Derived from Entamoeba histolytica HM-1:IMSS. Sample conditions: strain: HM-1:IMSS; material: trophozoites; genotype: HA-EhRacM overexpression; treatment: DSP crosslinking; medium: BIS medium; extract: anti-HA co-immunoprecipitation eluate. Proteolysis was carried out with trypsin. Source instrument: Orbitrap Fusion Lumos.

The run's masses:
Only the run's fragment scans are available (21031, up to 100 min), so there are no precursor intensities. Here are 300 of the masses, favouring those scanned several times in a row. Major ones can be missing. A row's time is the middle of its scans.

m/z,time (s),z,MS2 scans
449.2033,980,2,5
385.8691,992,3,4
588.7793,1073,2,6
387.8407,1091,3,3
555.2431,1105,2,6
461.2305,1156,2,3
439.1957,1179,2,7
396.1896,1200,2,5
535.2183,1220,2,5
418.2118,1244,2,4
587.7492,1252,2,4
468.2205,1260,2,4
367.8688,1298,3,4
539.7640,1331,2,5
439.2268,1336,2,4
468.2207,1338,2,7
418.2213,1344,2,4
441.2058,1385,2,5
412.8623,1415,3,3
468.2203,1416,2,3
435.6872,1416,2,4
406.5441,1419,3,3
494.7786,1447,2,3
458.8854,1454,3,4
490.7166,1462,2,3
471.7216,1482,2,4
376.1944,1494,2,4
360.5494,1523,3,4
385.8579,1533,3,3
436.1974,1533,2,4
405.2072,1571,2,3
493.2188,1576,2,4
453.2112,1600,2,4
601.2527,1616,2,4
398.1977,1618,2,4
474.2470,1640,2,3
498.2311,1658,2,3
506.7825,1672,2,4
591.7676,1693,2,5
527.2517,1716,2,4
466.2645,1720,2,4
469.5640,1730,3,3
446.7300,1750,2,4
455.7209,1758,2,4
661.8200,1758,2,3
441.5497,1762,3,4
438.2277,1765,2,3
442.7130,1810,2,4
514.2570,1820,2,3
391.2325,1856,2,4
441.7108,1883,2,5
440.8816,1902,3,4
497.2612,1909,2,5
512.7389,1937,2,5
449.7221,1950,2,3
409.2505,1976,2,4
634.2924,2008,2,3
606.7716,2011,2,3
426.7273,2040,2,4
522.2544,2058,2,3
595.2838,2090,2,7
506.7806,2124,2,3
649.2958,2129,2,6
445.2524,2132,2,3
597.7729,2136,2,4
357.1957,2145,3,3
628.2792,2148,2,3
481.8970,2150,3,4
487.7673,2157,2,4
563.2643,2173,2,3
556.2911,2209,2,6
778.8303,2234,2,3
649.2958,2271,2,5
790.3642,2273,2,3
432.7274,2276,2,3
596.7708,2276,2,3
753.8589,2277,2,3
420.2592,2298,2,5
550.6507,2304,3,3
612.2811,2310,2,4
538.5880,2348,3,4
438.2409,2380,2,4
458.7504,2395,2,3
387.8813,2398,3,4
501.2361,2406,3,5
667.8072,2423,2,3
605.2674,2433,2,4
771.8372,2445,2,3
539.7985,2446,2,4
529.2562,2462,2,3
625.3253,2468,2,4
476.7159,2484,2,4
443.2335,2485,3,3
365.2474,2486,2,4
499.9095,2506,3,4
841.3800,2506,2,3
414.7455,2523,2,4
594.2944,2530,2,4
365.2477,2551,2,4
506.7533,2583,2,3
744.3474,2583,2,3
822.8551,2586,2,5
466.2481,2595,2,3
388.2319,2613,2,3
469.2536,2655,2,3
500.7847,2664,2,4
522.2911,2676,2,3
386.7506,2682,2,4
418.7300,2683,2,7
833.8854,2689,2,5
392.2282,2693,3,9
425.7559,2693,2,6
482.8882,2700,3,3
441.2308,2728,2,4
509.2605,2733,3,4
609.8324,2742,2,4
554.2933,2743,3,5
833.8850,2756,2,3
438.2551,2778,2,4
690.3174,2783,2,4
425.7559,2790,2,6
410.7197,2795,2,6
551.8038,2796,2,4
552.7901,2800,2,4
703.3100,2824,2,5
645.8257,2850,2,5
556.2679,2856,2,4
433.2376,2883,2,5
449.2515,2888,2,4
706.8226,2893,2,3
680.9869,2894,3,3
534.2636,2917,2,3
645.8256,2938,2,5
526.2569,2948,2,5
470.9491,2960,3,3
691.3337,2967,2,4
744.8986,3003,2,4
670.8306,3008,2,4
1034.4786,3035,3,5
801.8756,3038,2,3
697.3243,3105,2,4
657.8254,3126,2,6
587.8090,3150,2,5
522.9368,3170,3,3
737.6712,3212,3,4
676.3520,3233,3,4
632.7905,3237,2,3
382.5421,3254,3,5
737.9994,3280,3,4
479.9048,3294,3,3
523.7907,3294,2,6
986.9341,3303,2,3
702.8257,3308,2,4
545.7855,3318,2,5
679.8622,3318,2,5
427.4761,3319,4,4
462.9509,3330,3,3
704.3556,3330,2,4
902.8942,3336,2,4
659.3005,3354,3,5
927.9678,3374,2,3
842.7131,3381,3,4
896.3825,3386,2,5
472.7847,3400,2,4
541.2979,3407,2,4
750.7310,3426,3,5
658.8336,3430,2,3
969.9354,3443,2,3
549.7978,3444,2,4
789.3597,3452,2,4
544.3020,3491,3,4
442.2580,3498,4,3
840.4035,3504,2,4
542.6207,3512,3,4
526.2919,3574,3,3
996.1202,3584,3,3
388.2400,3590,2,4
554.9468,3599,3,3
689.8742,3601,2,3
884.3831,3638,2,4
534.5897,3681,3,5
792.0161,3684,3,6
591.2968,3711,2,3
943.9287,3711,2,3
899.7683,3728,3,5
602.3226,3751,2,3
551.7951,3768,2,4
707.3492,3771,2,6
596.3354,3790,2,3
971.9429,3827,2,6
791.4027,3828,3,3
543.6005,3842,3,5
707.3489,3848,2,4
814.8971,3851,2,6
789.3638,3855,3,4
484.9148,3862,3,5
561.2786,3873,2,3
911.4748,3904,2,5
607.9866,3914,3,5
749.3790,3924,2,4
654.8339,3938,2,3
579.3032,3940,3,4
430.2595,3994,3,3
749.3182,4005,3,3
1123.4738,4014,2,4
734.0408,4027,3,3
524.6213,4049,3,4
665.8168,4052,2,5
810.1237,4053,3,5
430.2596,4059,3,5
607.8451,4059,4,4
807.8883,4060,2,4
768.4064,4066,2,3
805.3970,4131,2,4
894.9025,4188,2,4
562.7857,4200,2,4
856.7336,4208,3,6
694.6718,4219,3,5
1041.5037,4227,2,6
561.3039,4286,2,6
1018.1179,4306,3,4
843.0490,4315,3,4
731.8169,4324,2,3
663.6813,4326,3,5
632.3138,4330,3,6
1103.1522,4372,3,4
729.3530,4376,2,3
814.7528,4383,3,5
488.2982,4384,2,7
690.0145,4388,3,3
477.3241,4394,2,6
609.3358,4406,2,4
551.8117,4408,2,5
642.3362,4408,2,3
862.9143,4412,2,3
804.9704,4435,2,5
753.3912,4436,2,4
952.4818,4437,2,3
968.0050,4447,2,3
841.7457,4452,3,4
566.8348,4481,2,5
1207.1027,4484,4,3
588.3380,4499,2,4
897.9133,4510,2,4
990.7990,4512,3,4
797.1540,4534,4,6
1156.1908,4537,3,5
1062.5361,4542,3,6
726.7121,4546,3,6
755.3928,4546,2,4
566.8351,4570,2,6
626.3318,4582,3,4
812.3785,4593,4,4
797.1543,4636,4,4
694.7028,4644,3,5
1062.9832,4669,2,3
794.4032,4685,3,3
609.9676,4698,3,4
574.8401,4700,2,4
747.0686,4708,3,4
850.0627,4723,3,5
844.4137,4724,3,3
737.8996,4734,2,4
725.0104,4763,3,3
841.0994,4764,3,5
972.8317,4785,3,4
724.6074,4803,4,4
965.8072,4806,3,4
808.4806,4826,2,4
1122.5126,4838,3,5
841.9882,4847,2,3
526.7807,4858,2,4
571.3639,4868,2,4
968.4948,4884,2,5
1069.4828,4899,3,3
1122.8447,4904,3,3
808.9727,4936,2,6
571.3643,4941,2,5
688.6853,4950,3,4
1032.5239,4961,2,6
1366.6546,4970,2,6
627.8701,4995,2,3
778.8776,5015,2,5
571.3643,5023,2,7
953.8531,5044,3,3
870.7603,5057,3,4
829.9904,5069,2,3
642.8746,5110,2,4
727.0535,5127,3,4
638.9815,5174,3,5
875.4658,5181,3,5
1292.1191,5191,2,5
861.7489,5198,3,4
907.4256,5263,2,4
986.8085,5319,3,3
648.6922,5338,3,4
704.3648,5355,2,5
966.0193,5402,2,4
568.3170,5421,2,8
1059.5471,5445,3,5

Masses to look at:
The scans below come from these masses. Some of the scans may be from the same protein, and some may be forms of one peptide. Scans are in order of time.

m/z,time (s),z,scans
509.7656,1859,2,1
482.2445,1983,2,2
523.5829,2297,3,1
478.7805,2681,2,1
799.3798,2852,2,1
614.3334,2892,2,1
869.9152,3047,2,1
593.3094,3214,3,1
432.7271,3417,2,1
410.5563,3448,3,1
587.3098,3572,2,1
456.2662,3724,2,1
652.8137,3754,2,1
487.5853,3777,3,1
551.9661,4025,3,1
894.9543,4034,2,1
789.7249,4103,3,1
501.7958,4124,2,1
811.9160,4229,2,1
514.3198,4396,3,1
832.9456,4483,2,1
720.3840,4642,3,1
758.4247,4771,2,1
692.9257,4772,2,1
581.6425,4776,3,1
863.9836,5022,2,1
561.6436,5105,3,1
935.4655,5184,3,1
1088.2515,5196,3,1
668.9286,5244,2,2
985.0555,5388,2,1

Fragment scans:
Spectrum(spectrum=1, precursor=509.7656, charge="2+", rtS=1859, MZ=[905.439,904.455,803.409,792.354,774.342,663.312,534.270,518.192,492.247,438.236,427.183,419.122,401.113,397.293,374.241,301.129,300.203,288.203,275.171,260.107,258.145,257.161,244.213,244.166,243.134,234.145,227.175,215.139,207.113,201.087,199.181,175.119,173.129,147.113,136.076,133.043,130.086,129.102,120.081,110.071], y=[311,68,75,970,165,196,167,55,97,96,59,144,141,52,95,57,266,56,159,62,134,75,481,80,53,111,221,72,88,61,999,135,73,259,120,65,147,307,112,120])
Proposed peptides:
1. IIEEC[Carbamidomethyl]VQK, 0.99
From: Uncharacterized protein (EHI_035430, C4LXX4)
Marked peaks: 199.181 a2, 792.354 y6, 905.439 y7, 129.102 y1-H2O, 147.113 y1, 227.175 b2, 663.312 y5, 534.270 y4, 774.342 y6-H2O, 275.171 y2, 130.086 y1-NH3, 419.122 int EEC[Carbamidomethyl], 401.113 int EEC[Carbamidomethyl]-H2O, 258.145 y2-NH3, 374.241 y3, 257.161 y2-H2O, 215.139 int IE-CO, 133.043 Imm-C(cam), 260.107 int C[Carbamidomethyl]V, 518.192 int EEC[Carbamidomethyl]V, 243.134 int IE

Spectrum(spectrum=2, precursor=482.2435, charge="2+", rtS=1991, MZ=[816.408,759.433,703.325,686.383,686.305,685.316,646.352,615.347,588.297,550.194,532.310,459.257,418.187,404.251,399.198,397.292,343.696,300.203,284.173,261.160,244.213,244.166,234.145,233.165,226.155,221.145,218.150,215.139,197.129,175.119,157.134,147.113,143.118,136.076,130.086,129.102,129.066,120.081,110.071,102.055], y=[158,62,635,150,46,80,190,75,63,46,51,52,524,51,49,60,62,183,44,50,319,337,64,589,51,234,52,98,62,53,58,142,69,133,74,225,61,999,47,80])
Proposed peptides:
1. FIDENTPK, 0.99
From: Uncharacterized protein (EHI_035430, C4LXX4)
Marked peaks: 120.081 Imm-F, 703.325 y6, 233.165 a2, 244.166 y2, 129.102 y1-H2O, 816.408 y7, 147.113 y1, 685.316 y6-H2O, 102.055 Imm-E, 130.086 y1-NH3, 588.297 y5, 459.257 y4, 226.155 y2-H2O, 261.160 b2, 686.305 y6-NH3

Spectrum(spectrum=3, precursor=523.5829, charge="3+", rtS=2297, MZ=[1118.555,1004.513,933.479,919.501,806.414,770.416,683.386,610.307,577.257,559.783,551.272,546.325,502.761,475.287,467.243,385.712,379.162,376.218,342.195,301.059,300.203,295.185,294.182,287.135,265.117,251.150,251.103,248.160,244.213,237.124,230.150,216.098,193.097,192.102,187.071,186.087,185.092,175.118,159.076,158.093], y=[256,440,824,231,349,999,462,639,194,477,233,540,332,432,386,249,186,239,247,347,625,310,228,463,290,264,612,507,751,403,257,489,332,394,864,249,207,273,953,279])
Proposed peptides:
1. ADYTNAYSHAVQTK, 0.99
From: Uncharacterized protein (EHI_035430, C4LXX4)
Marked peaks: 770.416 y7, 159.076 a2, 187.071 b2, 933.479 y8, 610.307 y11++, 251.103 int YS, 546.325 y5, 248.160 y2, 216.098 int TN, 559.783 y10++, 287.135 int TNA, 683.386 y6, 1004.513 y9, 475.287 y4, 237.124 int YT-CO, 467.243 y8++, 502.761 y9++, 265.117 int YT, 158.093 int NA-CO, 230.150 y2-H2O, 1118.555 y10, 385.712 y7++, 186.087 int NA, 342.195 y6++, 376.218 y3, 551.272 y10-NH3++, 379.162 int YTN

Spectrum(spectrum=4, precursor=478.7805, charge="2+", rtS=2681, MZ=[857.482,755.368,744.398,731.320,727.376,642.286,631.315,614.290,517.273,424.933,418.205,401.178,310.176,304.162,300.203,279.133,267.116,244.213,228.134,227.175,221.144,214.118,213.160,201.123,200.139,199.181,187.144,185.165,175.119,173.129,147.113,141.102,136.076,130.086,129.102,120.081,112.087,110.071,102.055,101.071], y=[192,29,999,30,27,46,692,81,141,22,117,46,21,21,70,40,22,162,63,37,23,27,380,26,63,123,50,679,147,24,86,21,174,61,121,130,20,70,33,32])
Proposed peptides:
1. VLINVNER, 0.99
From: Uncharacterized protein (EHI_035430, C4LXX4)
Marked peaks: 744.398 y6, 631.315 y5, 185.165 a2, 213.160 b2, 857.482 y7, 175.119 y1, 517.273 y4, 199.181 int LI-CO, 418.205 y3, 614.290 y5-NH3, 200.139 int IN-CO, 228.134 int IN, 401.178 y3-NH3, 227.175 int LI, 102.055 Imm-E, 214.118 int NV, 727.376 y6-NH3, 304.162 y2, 112.087 Imm-R-NH3

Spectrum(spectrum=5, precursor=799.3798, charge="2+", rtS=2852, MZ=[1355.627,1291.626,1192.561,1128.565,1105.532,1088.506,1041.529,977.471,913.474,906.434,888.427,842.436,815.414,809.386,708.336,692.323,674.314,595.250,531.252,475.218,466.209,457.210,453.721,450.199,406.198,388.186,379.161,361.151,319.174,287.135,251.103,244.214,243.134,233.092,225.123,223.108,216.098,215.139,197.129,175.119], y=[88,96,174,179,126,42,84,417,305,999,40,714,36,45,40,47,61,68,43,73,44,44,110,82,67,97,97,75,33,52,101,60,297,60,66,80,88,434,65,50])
Proposed peptides:
1. EIYSQAPTLEM[Oxidation]GSR, 0.99
From: Uncharacterized protein (EHI_035430, C4LXX4)
Marked peaks: 906.434 y8, 842.436 y8-CH4SO, 215.139 a2, 977.471 y9, 913.474 y9-CH4SO, 243.134 b2, 1128.565 y11-CH4SO, 1192.561 y11, 1105.532 y10, 453.721 y8++, 251.103 int YS, 388.186 b3-H2O, 379.161 int YSQ, 1291.626 y12-CH4SO, 216.098 int SQ, 1355.627 y12, 1041.529 y10-CH4SO, 450.199 int YSQA, 223.108 int YS-CO, 361.151 int YSQ-H2O, 475.218 b4-H2O, 595.250 y5, 406.198 b3, 225.123 b2-H2O, 674.314 b6-H2O, 233.092 int YS-H2O, 287.135 int SQA, 175.119 y1, 692.323 b6, 809.386 y7, 466.209 y4, 531.252 y5-CH4SO, 1088.506 y10-NH3, 708.336 y6, 888.427 y8-H2O, 319.174 y3

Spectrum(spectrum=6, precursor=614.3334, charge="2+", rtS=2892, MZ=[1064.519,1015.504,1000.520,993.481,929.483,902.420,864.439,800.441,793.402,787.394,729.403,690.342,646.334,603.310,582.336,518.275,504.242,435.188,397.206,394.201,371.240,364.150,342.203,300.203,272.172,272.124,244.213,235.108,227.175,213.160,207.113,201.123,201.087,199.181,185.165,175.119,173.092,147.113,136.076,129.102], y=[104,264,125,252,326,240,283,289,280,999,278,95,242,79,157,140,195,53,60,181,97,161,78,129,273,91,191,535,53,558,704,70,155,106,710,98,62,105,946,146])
Proposed peptides:
1. VLLDPSVGGNEK, 0.99
From: Uncharacterized protein (EHI_035430, C4LXX4)
Marked peaks: 787.394 y8, 185.165 a2, 213.160 b2, 1015.504 y10, 902.420 y9, 504.242 y5, 394.201 y8++, 129.102 y1-H2O, 147.113 y1, 1064.519 b11-NH3, 690.342 y7, 603.310 y6, 342.203 int LLD
Likely co-fragmented peptide: YAEAFQM[Oxidation]VPR, charge 2, m/z 614.30; its peaks: 175.119 y1, 235.108 b2, 272.172 y2, 364.150 b3, 371.240 y3, 435.188 b4, 518.275 y4, 646.334 y5, 793.402 y6, 864.439 y7, 993.481 y8

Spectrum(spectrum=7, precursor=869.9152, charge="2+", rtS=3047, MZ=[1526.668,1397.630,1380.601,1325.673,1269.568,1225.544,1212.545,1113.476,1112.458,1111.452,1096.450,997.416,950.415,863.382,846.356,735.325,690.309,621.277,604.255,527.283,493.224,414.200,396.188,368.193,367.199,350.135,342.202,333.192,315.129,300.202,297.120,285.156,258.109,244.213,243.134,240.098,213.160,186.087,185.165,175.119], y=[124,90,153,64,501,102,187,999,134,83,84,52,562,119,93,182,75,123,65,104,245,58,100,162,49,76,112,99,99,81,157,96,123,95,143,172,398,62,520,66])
Proposed peptides:
1. VLEQGVYSQNQC[Carbamidomethyl]WK, 0.99
From: Uncharacterized protein (EHI_035430, C4LXX4)
Marked peaks: 1113.476 y8, 950.415 y7, 185.165 a2, 1269.568 y10, 213.160 b2, 493.224 y3, 1212.545 y9, 735.325 y5, 240.098 int EQ-H2O, 297.120 int EQG-H2O, 1380.601 y11-NH3, 243.134 int LE, 1526.668 y12, 258.109 int EQ, 621.277 y4, 863.382 y6, 342.202 b3, 527.283 b5, 315.129 int EQG, 333.192 y2, 285.156 int QGV, 846.356 y6-NH3, 1397.630 y11, 1096.450 y8-NH3, 690.309 y11-H2O++, 604.255 y4-NH3, 186.087 int QG, 414.200 int EQGV

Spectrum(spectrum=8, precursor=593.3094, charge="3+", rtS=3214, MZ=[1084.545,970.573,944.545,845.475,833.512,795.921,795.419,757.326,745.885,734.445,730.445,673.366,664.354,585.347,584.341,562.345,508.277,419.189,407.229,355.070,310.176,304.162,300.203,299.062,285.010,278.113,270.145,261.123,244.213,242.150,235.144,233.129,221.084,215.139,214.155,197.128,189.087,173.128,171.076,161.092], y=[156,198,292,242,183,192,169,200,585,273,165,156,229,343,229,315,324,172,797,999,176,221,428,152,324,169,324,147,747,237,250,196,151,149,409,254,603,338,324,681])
Proposed peptides:
1. STVYNNEHVLLTPYK, 0.99
From: Uncharacterized protein (EHI_035430, C4LXX4)
Marked peaks: 407.229 y3, 161.092 a2, 189.087 b2, 745.885 y12++, 171.076 b2-H2O, 270.145 b3-H2O, 508.277 y4, 734.445 y6, 664.354 y11++, 970.573 y8, 795.921 y13++ isotope, 833.512 y7, 310.176 y2, 795.419 y13++

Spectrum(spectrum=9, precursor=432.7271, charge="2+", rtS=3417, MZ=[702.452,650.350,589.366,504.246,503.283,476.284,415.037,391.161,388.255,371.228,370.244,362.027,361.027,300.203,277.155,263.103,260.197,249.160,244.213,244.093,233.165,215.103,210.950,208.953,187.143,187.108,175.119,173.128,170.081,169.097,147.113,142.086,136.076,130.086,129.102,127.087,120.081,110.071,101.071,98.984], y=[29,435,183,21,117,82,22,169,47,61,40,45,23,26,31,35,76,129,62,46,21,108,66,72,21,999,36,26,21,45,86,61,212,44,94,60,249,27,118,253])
Proposed peptides:
1. DVFDQLK, 0.98
From: Uncharacterized protein (EHI_035430, C4LXX4)
Marked peaks: 187.108 a2, 650.350 y5, 120.081 Imm-F, 391.161 int FDQ, 101.071 Imm-Q, 503.283 y4, 215.103 b2, 129.102 y1-H2O, 147.113 y1, 260.197 y2, 371.228 y3-NH3, 388.255 y3, 244.093 int DQ, 130.086 y1-NH3, 370.244 y3-H2O, 263.103 int FD, 504.246 int FDQL

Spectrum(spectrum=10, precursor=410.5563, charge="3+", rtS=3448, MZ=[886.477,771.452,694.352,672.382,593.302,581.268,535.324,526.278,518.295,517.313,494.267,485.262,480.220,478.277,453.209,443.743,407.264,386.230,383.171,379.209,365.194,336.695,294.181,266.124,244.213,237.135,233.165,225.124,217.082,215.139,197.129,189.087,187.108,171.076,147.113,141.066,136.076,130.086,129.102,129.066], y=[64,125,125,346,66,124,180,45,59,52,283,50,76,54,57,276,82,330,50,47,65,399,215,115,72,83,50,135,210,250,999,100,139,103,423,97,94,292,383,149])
Proposed peptides:
1. ELTDVHQLFK, 0.99
From: Uncharacterized protein (EHI_035430, C4LXX4)
Marked peaks: 147.113 y1, 336.695 y5++, 129.102 y1-H2O, 672.382 y5, 386.230 y6++, 130.086 y1-NH3, 494.267 y8++, 443.743 y7++, 215.139 a2, 294.181 y2, 217.082 int TD, 535.324 y4, 225.124 b2-H2O, 771.452 y6, 266.124 int HQ, 189.087 int TD-CO, 237.135 int VH, 407.264 y3, 480.220 int DVHQ, 365.194 int VHQ, 886.477 y7, 518.295 y4-NH3, 453.209 int TDVH, 478.277 int VHQL, 517.313 y4-H2O, 485.262 y8-H2O++, 379.209 int HQL, 526.278 int HQLF

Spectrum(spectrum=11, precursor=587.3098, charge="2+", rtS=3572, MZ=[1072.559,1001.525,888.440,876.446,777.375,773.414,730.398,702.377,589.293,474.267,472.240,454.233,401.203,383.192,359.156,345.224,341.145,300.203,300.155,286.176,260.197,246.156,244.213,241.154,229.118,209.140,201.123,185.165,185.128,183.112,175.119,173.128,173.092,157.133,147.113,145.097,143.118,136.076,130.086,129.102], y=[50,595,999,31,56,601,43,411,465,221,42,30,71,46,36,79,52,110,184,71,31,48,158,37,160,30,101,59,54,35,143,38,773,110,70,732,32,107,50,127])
Proposed peptides:
1. TALDAIDEVAR, 0.99
From: Uncharacterized protein (EHI_035430, C4LXX4)
Marked peaks: 888.440 y8, 173.092 b2, 145.097 a2, 773.414 y7, 1001.525 y9, 589.293 y5, 702.377 y6, 474.267 y4, 300.155 int ALD, 229.118 int LD, 175.119 y1, 157.133 int AL-CO, 201.123 int LD-CO, 345.224 y3, 286.176 b3, 401.203 b4, 185.128 int AL, 1072.559 y10, 246.156 y2, 383.192 b4-H2O, 472.240 b5, 454.233 b5-H2O

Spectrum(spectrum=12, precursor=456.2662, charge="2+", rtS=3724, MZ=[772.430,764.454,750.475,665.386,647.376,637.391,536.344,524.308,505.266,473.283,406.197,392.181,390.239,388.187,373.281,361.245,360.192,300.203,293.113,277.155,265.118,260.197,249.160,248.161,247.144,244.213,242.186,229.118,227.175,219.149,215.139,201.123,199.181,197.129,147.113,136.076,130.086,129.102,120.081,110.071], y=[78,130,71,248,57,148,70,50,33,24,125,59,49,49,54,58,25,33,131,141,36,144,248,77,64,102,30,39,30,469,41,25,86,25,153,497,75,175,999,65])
Proposed peptides:
1. FVEYLLK, 0.99
From: Uncharacterized protein (EHI_035430, C4LXX4)
Marked peaks: 120.081 Imm-F, 136.076 Imm-Y, 219.149 a2, 249.160 int YL-CO, 665.386 y5, 129.102 y1-H2O, 147.113 y1, 260.197 y2, 277.155 int YL, 293.113 int EY, 764.454 y6, 406.197 int EYL, 199.181 int LL-CO, 130.086 y1-NH3, 536.344 y4, 247.144 b2, 392.181 int VEY, 647.376 y5-H2O, 373.281 y3, 388.187 int EYL-H2O, 390.239 int YLL, 229.118 int VE, 265.118 int EY-CO, 505.266 int VEYL, 242.186 y2-H2O, 227.175 int LL, 201.123 int VE-CO

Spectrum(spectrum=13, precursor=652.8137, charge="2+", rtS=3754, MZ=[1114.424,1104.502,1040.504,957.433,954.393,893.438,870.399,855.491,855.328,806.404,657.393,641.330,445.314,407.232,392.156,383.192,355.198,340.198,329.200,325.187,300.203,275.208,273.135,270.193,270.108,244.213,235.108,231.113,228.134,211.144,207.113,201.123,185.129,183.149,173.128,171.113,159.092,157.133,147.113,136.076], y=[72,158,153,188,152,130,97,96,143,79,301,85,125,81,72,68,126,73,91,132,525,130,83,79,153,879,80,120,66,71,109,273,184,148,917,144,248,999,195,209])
Proposed peptides:
1. SIFSNDYAM[Oxidation]LK, 0.99
From: Uncharacterized protein (EHI_035430, C4LXX4)
Marked peaks: 173.128 a2, 201.123 b2, 136.076 Imm-Y, 147.113 y1, 957.433 y8, 1104.502 y9, 1040.504 y9-CH4SO, 893.438 y8-CH4SO, 870.399 y7, 641.330 y5, 407.232 y3, 806.404 y7-CH4SO

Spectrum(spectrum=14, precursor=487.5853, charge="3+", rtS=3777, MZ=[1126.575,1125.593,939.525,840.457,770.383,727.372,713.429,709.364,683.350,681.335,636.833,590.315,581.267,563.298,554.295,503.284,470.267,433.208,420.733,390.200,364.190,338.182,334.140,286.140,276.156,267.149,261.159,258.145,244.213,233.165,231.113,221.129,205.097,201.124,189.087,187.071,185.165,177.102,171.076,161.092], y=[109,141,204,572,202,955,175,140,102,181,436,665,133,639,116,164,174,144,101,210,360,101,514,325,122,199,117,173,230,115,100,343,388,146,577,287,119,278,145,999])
Proposed peptides:
1. STFGEVLHSLNEK, 0.99
From: Uncharacterized protein (EHI_035430, C4LXX4)
Marked peaks: 161.092 a2, 727.372 y6, 590.315 y5, 563.298 y10++, 189.087 b2, 840.457 y7, 334.140 int FGE, 636.833 y11++, 205.097 int FG, 364.190 y6++, 286.140 int GEV, 187.071 int GE, 177.102 int FG-CO, 390.200 y3, 939.525 y8, 470.267 y8++, 258.145 y2-H2O, 503.284 y4, 201.124 int SL, 171.076 b2-H2O, 433.208 int FGEV, 1125.593 y10, 709.364 y6-H2O, 276.156 y2, 554.295 y10-H2O++, 420.733 y7++, 338.182 int LHS

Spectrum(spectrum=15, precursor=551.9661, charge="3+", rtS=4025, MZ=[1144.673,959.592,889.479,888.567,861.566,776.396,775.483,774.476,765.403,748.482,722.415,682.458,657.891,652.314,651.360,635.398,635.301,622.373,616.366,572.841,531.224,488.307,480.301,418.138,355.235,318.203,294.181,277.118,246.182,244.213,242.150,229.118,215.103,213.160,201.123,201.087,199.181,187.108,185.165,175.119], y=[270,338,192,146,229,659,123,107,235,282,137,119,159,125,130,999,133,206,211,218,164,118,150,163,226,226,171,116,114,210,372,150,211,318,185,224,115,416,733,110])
Proposed peptides:
1. NPVHFGLLC[Carbamidomethyl]QELVK, 0.90
From: Uncharacterized protein (EHI_035430, C4LXX4)
Marked peaks: 776.396 y6, 765.403 b7, 616.366 y5, 889.479 y7, 652.314 b6, 488.307 y4, 246.182 y2

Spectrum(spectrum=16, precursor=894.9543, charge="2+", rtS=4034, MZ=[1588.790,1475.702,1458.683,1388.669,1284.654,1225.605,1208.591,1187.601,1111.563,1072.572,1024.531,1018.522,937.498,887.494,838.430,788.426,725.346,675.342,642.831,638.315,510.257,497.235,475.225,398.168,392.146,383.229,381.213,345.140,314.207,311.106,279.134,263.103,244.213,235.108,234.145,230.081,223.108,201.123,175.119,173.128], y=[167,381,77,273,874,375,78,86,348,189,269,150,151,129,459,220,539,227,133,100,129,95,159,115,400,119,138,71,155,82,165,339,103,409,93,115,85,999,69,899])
Proposed peptides:
1. TVLSYNSSVISQEFSK, 0.99
From: Uncharacterized protein (EHI_035430, C4LXX4)
Marked peaks: 201.123 b2, 173.128 a2, 725.346 y6, 838.430 y7, 235.108 int FS, 1475.702 y13, 1225.605 y11, 1111.563 y10, 1388.669 y12, 1024.531 y9, 1588.790 y14, 314.207 b3, 937.498 y8, 381.213 y3, 510.257 y4, 383.229 b4-H2O, 638.315 y5, 234.145 y2, 1458.683 y13-NH3, 345.140 int SQE

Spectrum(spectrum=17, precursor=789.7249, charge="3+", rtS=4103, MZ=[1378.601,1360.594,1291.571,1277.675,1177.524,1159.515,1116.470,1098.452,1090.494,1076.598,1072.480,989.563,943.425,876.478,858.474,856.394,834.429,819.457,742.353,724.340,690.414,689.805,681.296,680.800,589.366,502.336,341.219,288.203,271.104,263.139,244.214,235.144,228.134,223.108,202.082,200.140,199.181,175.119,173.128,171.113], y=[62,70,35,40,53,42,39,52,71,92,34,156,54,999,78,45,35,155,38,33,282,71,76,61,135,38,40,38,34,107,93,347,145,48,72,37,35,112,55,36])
Proposed peptides:
1. YVNDLHNSFSNSLGETSTLLR, 0.99
From: Uncharacterized protein (EHI_035430, C4LXX4)
Marked peaks: 876.478 y8, 235.144 a2, 690.414 y6, 989.563 y9, 819.457 y7, 589.366 y5, 175.119 y1, 263.139 b2, 1076.598 y10, 858.474 y8-H2O, 681.296 b12-NH3++, 202.082 int NS, 689.805 b12++, 1090.494 b9, 1360.594 b12-H2O, 1378.601 b12, 680.800 b12-H2O++, 943.425 b8, 1177.524 b10, 856.394 b7, 1159.515 b10-H2O, 1277.675 y12, 288.203 y2, 502.336 y4, 742.353 b6, 171.113 int LG, 1291.571 b11, 1072.480 b9-H2O, 724.340 b6-H2O

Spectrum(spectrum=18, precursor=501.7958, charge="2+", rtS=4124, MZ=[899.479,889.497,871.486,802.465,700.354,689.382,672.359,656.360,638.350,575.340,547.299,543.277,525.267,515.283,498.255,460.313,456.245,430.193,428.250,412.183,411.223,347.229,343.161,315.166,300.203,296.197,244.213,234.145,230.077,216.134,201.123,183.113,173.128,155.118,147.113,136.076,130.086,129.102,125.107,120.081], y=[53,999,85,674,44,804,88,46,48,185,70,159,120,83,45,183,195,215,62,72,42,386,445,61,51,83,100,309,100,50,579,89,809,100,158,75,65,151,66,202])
Proposed peptides:
1. LSINDILSK, 0.99
From: Uncharacterized protein (EHI_035430, C4LXX4)
Marked peaks: 889.497 y8, 173.128 a2, 689.382 y6, 802.465 y7, 201.123 b2, 343.161 int IND, 347.229 y3, 234.145 y2, 430.193 int SIND, 456.245 int INDI, 575.340 y5, 460.313 y4, 543.277 b5, 147.113 y1, 129.102 y1-H2O, 525.267 b5-H2O, 230.077 int ND, 183.113 b2-H2O, 672.359 y6-NH3, 871.486 y8-H2O, 296.197 b3-H2O, 515.283 a5, 130.086 y1-NH3, 428.250 b4, 315.166 int SIN, 216.134 y2-H2O, 638.350 b6-H2O, 656.360 b6, 411.223 b4-NH3

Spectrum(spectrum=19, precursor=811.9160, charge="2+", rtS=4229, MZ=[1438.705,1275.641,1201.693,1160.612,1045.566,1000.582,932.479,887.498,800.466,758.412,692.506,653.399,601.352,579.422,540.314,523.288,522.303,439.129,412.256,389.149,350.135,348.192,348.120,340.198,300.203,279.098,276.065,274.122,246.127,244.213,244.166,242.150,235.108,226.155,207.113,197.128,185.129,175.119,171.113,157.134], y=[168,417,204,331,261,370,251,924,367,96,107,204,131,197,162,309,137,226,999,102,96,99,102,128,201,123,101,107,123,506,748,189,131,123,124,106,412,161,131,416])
Proposed peptides:
1. LAYDC[Carbamidomethyl]LSFIQPAPK, 0.99
From: Uncharacterized protein (EHI_035430, C4LXX4)
Marked peaks: 412.256 y4, 887.498 y8, 244.166 y2, 1275.641 y11, 157.134 a2, 185.129 b2, 1000.582 y9, 800.466 y7, 1160.612 y10, 523.288 y5-NH3, 439.129 int YDC[Carbamidomethyl], 653.399 y6, 242.150 int IQ, 1438.705 y12, 540.314 y5, 235.108 int AY, 207.113 int AY-CO, 246.127 int C[Carbamidomethyl]L-CO, 226.155 y2-H2O, 279.098 int YD, 274.122 int C[Carbamidomethyl]L, 389.149 int DC[Carbamidomethyl]L, 276.065 int DC[Carbamidomethyl], 348.192 b3, 350.135 int AYD

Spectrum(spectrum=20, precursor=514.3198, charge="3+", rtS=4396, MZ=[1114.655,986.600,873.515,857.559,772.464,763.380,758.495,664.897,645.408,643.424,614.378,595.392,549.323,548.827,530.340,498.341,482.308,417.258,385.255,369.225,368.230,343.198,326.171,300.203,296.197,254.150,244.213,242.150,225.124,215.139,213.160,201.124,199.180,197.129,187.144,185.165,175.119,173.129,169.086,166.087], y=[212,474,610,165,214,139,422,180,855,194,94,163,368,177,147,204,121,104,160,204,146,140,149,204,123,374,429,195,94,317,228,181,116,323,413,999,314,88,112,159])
Proposed peptides:
1. IVTLQLTELLNKR, 0.99
From: Uncharacterized protein (EHI_035430, C4LXX4)
Marked peaks: 185.165 a2, 873.515 y7, 986.600 y8, 187.144 int TL-CO, 549.323 y9-NH3++, 197.129 int TL-H2O, 215.139 int TL, 175.119 y1, 213.160 b2, 772.464 y6, 1114.655 y9, 242.150 int LQ, 643.424 y5, 201.124 int VT, 664.897 y11++, 548.827 y9-H2O++, 530.340 y4, 343.198 int TLQ, 296.197 b3-H2O, 417.258 y3, 614.378 y10++, 173.129 int VT-CO

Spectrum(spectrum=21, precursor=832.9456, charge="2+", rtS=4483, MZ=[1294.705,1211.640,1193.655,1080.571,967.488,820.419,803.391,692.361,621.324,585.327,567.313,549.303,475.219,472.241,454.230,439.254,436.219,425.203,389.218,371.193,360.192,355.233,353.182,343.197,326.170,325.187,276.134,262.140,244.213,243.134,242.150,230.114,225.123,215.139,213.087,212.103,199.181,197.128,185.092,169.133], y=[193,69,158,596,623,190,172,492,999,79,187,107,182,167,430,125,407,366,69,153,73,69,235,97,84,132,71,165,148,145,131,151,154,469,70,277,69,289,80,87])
Proposed peptides:
1. EIQTLLFQAPVYDK, 0.99
From: Uncharacterized protein (EHI_035430, C4LXX4)
Marked peaks: 621.324 y5, 967.488 y8, 1080.571 y9, 692.361 y6, 215.139 a2, 454.230 b4-H2O, 425.203 y3, 197.128 int PV, 212.103 int QT-H2O, 353.182 b3-H2O, 1294.705 y11, 820.419 y7, 567.313 b5-H2O, 475.219 int PVYD, 803.391 y7-NH3, 472.241 b4, 262.140 y2, 1193.655 y10, 225.123 b2-H2O, 371.193 b3, 230.114 int QT, 243.134 b2, 242.150 int IQ, 343.197 a3, 169.133 int PV-CO, 585.327 b5, 360.192 int PVY, 276.134 int FQ, 389.218 int LFQ

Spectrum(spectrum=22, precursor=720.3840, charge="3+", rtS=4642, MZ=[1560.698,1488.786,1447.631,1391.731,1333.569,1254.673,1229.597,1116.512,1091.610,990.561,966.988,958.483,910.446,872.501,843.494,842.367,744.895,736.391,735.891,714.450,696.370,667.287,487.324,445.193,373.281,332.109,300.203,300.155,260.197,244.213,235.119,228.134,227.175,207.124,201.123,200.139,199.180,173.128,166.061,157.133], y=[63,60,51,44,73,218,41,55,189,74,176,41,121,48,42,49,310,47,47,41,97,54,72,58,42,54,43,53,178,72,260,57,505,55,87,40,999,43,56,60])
Proposed peptides:
1. LLLSEDPHYTFENINILK, 0.99
From: Uncharacterized protein (EHI_035430, C4LXX4)
Marked peaks: 199.180 a2, 227.175 b2, 744.895 y12++, 235.119 int PH, 1254.673 y10, 1091.610 y9, 260.197 y2, 966.988 y16++, 910.446 y15++, 696.370 y11++, 201.123 int LS, 990.561 y8, 487.324 y4, 1488.786 y12, 445.193 int LSED, 228.134 int NI, 207.124 int PH-CO, 332.109 int SED, 736.391 y12-H2O++ isotope, 735.891 y12-H2O++, 1391.731 y11, 173.128 int LS-CO, 843.494 y7, 373.281 y3, 958.483 y16-NH3++, 714.450 y6, 200.139 int NI-CO

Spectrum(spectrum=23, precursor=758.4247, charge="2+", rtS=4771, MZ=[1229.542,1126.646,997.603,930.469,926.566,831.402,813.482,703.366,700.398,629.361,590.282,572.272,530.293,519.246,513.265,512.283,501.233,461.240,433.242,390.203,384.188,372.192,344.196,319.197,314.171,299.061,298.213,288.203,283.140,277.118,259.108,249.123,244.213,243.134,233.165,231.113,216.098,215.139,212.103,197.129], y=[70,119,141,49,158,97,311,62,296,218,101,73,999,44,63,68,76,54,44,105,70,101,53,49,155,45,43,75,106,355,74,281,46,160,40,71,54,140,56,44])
Proposed peptides:
1. EFIEALLAVPNATK, 0.99
From: Uncharacterized protein (EHI_035430, C4LXX4)
Marked peaks: 530.293 y5, 277.118 b2, 813.482 y8, 700.398 y7, 249.123 a2, 629.361 y6, 243.134 int IE, 926.566 y9, 314.171 int IEA, 997.603 y10, 215.139 int IE-CO, 1126.646 y11, 283.140 int PNA, 390.203 b3, 590.282 b5, 372.192 b3-H2O, 501.233 b4-H2O, 259.108 b2-H2O, 572.272 b5-H2O, 384.188 int PNAT, 512.283 y5-H2O, 513.265 y5-NH3, 703.366 b6, 212.103 int PN, 461.240 int FIEA, 319.197 y3, 433.242 y4, 519.246 b4, 197.129 int VP, 298.213 int ALL

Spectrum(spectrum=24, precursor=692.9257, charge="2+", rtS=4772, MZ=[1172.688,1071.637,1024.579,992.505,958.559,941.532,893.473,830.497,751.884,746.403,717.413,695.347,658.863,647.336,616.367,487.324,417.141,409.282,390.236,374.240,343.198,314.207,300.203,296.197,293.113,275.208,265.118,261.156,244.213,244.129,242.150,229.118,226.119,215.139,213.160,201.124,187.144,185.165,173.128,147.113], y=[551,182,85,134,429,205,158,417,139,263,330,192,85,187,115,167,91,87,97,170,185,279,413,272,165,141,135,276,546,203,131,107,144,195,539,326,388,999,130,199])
Relative to scan 20, this peptide measures about 156.10 Da lighter. Shared peaks include that scan's b2. Moved by the same mass: that scan's y3 to 261.156 (y2 here), y4 to 374.240 (y3 here), y5 to 487.324 (y4 here), y6 to 616.367 (y5 here), y7 to 717.413 (y6 here).
Proposed peptides:
1. IVTLQLTELLNK, 0.99
From: Uncharacterized protein (EHI_035430, C4LXX4)
Marked peaks: 185.165 a2, 1172.688 y10, 213.160 b2, 958.559 y8, 830.497 y7, 187.144 int TL-CO, 717.413 y6, 201.124 int VT, 314.207 b3, 261.156 y2, 296.197 b3-H2O, 941.532 y8-NH3, 244.129 y2-NH3, 147.113 y1, 215.139 int TL, 343.198 int TLQ, 1071.637 y9, 374.240 y3, 487.324 y4, 242.150 int LQ, 173.128 int VT-CO, 616.367 y5, 409.282 b4-H2O

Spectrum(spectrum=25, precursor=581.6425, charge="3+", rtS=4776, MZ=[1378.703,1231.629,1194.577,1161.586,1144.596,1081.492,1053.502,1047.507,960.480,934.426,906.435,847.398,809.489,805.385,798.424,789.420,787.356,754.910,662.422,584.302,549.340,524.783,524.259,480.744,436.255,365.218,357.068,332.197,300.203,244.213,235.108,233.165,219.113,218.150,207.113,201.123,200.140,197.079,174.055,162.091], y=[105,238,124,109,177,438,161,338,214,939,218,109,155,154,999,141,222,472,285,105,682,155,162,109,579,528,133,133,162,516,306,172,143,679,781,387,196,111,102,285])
Proposed peptides:
1. FSGLRDEEFLLAFAK, 0.99
From: Uncharacterized protein (EHI_035430, C4LXX4)
Marked peaks: 798.424 y14++, 934.426 b8, 207.113 a2, 549.340 y5, 218.150 y2, 436.255 y4, 365.218 y3, 754.910 y13++, 1081.492 b9, 201.123 y2-NH3, 235.108 b2, 662.422 y6, 906.435 a8, 200.140 y2-H2O, 1053.502 a9, 809.489 y7, 805.385 b7, 219.113 int AF, 789.420 y14-H2O++, 332.197 int LAF, 1194.577 b10, 1378.703 b12

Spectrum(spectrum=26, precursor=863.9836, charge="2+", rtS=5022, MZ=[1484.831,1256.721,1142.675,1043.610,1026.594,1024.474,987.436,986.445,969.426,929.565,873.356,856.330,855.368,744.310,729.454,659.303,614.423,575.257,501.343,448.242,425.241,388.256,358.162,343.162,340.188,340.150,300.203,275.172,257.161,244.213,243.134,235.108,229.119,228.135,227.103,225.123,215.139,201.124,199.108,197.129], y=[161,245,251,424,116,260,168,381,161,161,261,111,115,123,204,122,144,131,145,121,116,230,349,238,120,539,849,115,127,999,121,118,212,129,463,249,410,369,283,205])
Proposed peptides:
1. EIDINVNTVDLLLQK, 0.99
From: Uncharacterized protein (EHI_035430, C4LXX4)
Marked peaks: 340.150 b3-H2O, 1043.610 y9, 215.139 a2, 358.162 b3, 1142.675 y10, 225.123 b2-H2O, 1256.721 y11, 343.162 int DIN, 388.256 y3, 729.454 y6, 929.565 y8, 1484.831 y13, 501.343 y4, 614.423 y5, 257.161 y2-H2O, 243.134 b2, 1026.594 y9-NH3, 275.172 y2

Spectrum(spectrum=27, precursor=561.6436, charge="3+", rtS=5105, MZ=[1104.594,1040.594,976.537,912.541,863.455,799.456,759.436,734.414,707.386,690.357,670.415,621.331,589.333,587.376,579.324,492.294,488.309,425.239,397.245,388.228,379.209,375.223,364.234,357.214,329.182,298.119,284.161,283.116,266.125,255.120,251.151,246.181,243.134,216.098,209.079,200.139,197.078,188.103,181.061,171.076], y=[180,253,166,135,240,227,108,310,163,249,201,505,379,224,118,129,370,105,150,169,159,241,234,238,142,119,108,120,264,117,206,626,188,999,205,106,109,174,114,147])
Proposed peptides:
1. TNLIHQIEM[Oxidation]VLEVK, 0.99
From: Uncharacterized protein (EHI_035430, C4LXX4)
Marked peaks: 216.098 b2, 246.181 y2, 621.331 y10++, 589.333 y10-CH4SO++, 488.309 y4, 734.414 y6, 266.125 int HQ, 1040.594 y9-CH4SO, 690.357 b6-NH3, 375.223 y3, 863.455 y7, 357.214 y3-H2O, 364.234 int LIH, 799.456 y7-CH4SO, 587.376 y5, 251.151 int IH, 670.415 y6-CH4SO, 243.134 int IE, 1104.594 y9, 188.103 a2, 976.537 y8, 707.386 b6, 379.209 int IHQ, 329.182 b3, 912.541 y8-CH4SO, 492.294 int LIHQ, 579.324 b5, 425.239 b4-NH3

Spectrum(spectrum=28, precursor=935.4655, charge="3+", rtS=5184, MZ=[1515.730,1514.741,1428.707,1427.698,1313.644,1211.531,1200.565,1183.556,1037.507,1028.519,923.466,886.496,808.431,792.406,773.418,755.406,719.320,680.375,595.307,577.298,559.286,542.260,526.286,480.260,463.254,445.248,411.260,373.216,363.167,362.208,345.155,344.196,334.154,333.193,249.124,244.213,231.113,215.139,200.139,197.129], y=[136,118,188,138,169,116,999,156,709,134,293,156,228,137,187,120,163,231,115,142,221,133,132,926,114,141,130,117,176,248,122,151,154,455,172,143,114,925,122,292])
Proposed peptides:
1. TLFTNPVLTDSTSNLYNDQSIFWK, 0.99
From: Uncharacterized protein (EHI_035430, C4LXX4)
Marked peaks: 1200.565 y9, 480.260 y3, 215.139 b2, 1037.507 y8, 333.193 y2, 923.466 y7, 197.129 b2-H2O, 362.208 b3, 680.375 y5, 808.431 y6, 559.286 b5-H2O, 1428.707 y11 isotope, 773.418 b7, 363.167 int FTN, 249.124 int FT, 1313.644 y10, 886.496 b8, 1183.556 y9-NH3, 334.154 int FW, 344.196 b3-H2O, 577.298 b5, 445.248 b4-H2O, 1427.698 y11, 526.286 int PVLTD, 411.260 int PVLT, 345.155 int FTN-H2O, 755.406 b7-H2O, 1514.741 y12, 463.254 b4, 231.113 int FT-H2O

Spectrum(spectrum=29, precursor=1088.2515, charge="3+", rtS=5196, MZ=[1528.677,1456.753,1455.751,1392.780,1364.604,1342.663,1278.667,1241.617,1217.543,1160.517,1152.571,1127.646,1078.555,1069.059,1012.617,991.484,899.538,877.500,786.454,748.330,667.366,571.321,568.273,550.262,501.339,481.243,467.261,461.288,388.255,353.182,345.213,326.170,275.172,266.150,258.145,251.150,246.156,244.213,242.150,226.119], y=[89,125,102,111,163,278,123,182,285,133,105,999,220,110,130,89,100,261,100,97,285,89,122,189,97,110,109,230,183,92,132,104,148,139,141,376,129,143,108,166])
Proposed peptides:
1. HIPIPLDILDPPASQSLITYSQM[Oxidation]NTLLQK, 0.99
From: Uncharacterized protein (EHI_035430, C4LXX4)
Marked peaks: 1127.646 b10, 251.150 b2, 667.366 int PLDILD, 1342.663 y11, 461.288 b4, 1078.555 y9, 388.255 y3, 1241.617 y10, 275.172 y2, 258.145 y2-NH3, 266.150 int PPA, 1012.617 b9, 1456.753 y12 isotope, 1278.667 y11-CH4SO, 568.273 int PPASQS, 1392.780 b13, 481.243 int PPASQ, 242.150 int LQ, 326.170 int PLD, 1455.751 y12, 899.538 b8, 786.454 b7, 501.339 y4, 353.182 int PPAS

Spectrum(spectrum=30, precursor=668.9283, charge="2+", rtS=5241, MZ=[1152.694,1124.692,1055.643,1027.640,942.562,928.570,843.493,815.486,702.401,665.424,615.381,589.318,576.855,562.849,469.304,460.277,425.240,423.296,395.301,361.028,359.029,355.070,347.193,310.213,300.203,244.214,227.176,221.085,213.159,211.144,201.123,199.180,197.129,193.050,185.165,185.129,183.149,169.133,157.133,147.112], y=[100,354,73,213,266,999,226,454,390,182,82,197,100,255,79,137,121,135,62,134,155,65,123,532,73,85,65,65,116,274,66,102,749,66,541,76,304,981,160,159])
Proposed peptides:
1. LVPVLILEIAEK, 0.99
From: Uncharacterized protein (EHI_035430, C4LXX4)
Marked peaks: 928.570 y8, 169.133 int VP-CO, 197.129 int VP, 185.165 a2, 310.213 b3, 815.486 y7, 702.401 y6, 1124.692 y10, 562.849 y10++, 1027.640 y9, 589.318 y5, 665.424 int PVLILE, 157.133 int IA-CO, 147.112 y1, 460.277 y4, 423.296 int PVLI, 347.193 y3, 213.159 b2, 199.180 int LI-CO, 469.304 int LILE, 185.129 int IA, 227.176 int LI

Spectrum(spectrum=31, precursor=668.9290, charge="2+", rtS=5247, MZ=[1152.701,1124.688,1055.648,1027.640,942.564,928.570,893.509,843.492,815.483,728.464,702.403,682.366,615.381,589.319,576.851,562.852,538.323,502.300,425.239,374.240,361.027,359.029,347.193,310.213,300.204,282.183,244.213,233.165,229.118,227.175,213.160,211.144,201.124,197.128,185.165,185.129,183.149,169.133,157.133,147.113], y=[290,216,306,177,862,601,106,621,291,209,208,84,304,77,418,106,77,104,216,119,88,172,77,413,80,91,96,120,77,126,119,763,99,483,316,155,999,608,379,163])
Same precursor as scan 30 and at about the same time. The peaks in common include that scan's y3, y5, y6, y7, y8, y9, y10 and y10++.
Proposed peptides:
1. LVPVLILEIAEK, 0.99
From: Uncharacterized protein (EHI_035430, C4LXX4)
Marked peaks: 928.570 y8, 310.213 b3, 185.165 a2, 815.483 y7, 1124.688 y10, 702.403 y6, 1027.640 y9, 147.113 y1, 213.160 b2, 562.852 y10++, 347.193 y3, 589.319 y5

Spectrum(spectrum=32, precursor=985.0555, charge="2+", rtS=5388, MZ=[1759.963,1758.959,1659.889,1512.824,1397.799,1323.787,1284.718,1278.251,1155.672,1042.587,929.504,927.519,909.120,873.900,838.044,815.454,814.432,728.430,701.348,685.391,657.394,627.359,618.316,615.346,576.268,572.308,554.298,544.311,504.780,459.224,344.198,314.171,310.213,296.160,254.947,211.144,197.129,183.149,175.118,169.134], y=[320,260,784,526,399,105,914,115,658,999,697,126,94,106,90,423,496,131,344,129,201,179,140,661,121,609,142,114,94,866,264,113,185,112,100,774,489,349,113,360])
Proposed peptides:
1. IPVFDIEIINSLPETLR, 0.99
From: Uncharacterized protein (EHI_035430, C4LXX4)
Marked peaks: 1042.587 y9, 1284.718 y11, 459.224 int PVFD, 1659.889 y14, 211.144 b2, 929.504 y8, 615.346 y5, 1155.672 y10, 572.308 b5, 1512.824 y13, 814.432 b7, 197.129 int PV, 815.454 y7, 1397.799 y12, 169.134 int PV-CO, 183.149 a2, 701.348 int PVFDIE, 1759.963 y15 isotope, 344.198 int PVF, 1758.959 y15, 657.394 a6, 310.213 b3, 554.298 b5-H2O, 728.430 y6, 685.391 b6, 927.519 b8, 544.311 a5, 175.118 y1

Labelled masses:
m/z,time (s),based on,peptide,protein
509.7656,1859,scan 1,IIEEC[Carbamidomethyl]VQK,Uncharacterized protein (C4LXX4)
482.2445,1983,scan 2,FIDENTPK,Uncharacterized protein (C4LXX4)
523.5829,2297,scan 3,ADYTNAYSHAVQTK,Uncharacterized protein (C4LXX4)
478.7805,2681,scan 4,VLINVNER,Uncharacterized protein (C4LXX4)
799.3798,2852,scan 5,EIYSQAPTLEM[Oxidation]GSR,Uncharacterized protein (C4LXX4)
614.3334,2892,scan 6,VLLDPSVGGNEK,Uncharacterized protein (C4LXX4)
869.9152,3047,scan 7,VLEQGVYSQNQC[Carbamidomethyl]WK,Uncharacterized protein (C4LXX4)
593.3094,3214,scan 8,STVYNNEHVLLTPYK,Uncharacterized protein (C4LXX4)
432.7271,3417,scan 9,DVFDQLK,Uncharacterized protein (C4LXX4)
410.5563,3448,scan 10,ELTDVHQLFK,Uncharacterized protein (C4LXX4)
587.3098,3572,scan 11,TALDAIDEVAR,Uncharacterized protein (C4LXX4)
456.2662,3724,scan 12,FVEYLLK,Uncharacterized protein (C4LXX4)
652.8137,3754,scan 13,SIFSNDYAM[Oxidation]LK,Uncharacterized protein (C4LXX4)
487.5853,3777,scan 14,STFGEVLHSLNEK,Uncharacterized protein (C4LXX4)
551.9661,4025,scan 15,NPVHFGLLC[Carbamidomethyl]QELVK,Uncharacterized protein (C4LXX4)
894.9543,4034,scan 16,TVLSYNSSVISQEFSK,Uncharacterized protein (C4LXX4)
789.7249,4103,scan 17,YVNDLHNSFSNSLGETSTLLR,Uncharacterized protein (C4LXX4)
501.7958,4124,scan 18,LSINDILSK,Uncharacterized protein (C4LXX4)
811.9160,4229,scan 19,LAYDC[Carbamidomethyl]LSFIQPAPK,Uncharacterized protein (C4LXX4)
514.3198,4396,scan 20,IVTLQLTELLNKR,Uncharacterized protein (C4LXX4)
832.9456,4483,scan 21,EIQTLLFQAPVYDK,Uncharacterized protein (C4LXX4)
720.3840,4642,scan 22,LLLSEDPHYTFENINILK,Uncharacterized protein (C4LXX4)
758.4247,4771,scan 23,EFIEALLAVPNATK,Uncharacterized protein (C4LXX4)
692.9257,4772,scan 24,IVTLQLTELLNK,Uncharacterized protein (C4LXX4)
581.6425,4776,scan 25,FSGLRDEEFLLAFAK,Uncharacterized protein (C4LXX4)
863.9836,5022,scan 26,EIDINVNTVDLLLQK,Uncharacterized protein (C4LXX4)
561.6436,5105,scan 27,TNLIHQIEM[Oxidation]VLEVK,Uncharacterized protein (C4LXX4)
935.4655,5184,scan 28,TLFTNPVLTDSTSNLYNDQSIFWK,Uncharacterized protein (C4LXX4)
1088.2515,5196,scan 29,HIPIPLDILDPPASQSLITYSQM[Oxidation]NTLLQK,Uncharacterized protein (C4LXX4)
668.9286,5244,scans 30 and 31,LVPVLILEIAEK,Uncharacterized protein (C4LXX4)
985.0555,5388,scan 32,IPVFDIEIINSLPETLR,Uncharacterized protein (C4LXX4)

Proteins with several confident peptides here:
- Scans 1, 2, 3, 4, 5, 6, 7, 8, 9, 10, 11, 12, 13, 14, 15, 16, 17, 18, 19, 20, 21, 22, 23, 24, 25, 26, 27, 28, 29, 30, 31 and 32: 31 peptides of Uncharacterized protein (EHI_035430, C4LXX4). These scans cover residues 164-177, 215-222, 282-305, 310-335, 361-372, 469-479, 483-516, 541-556, 596-624, 630-643, 672-689, 704-721, 748-761, 765-771, 875-891, 929-940, 953-966, 974-986, 1016-1029, 1054-1082, 1087-1100, 1140-1147, 1154-1177, 1204-1217 and 1361-1367 of its 1801 residues.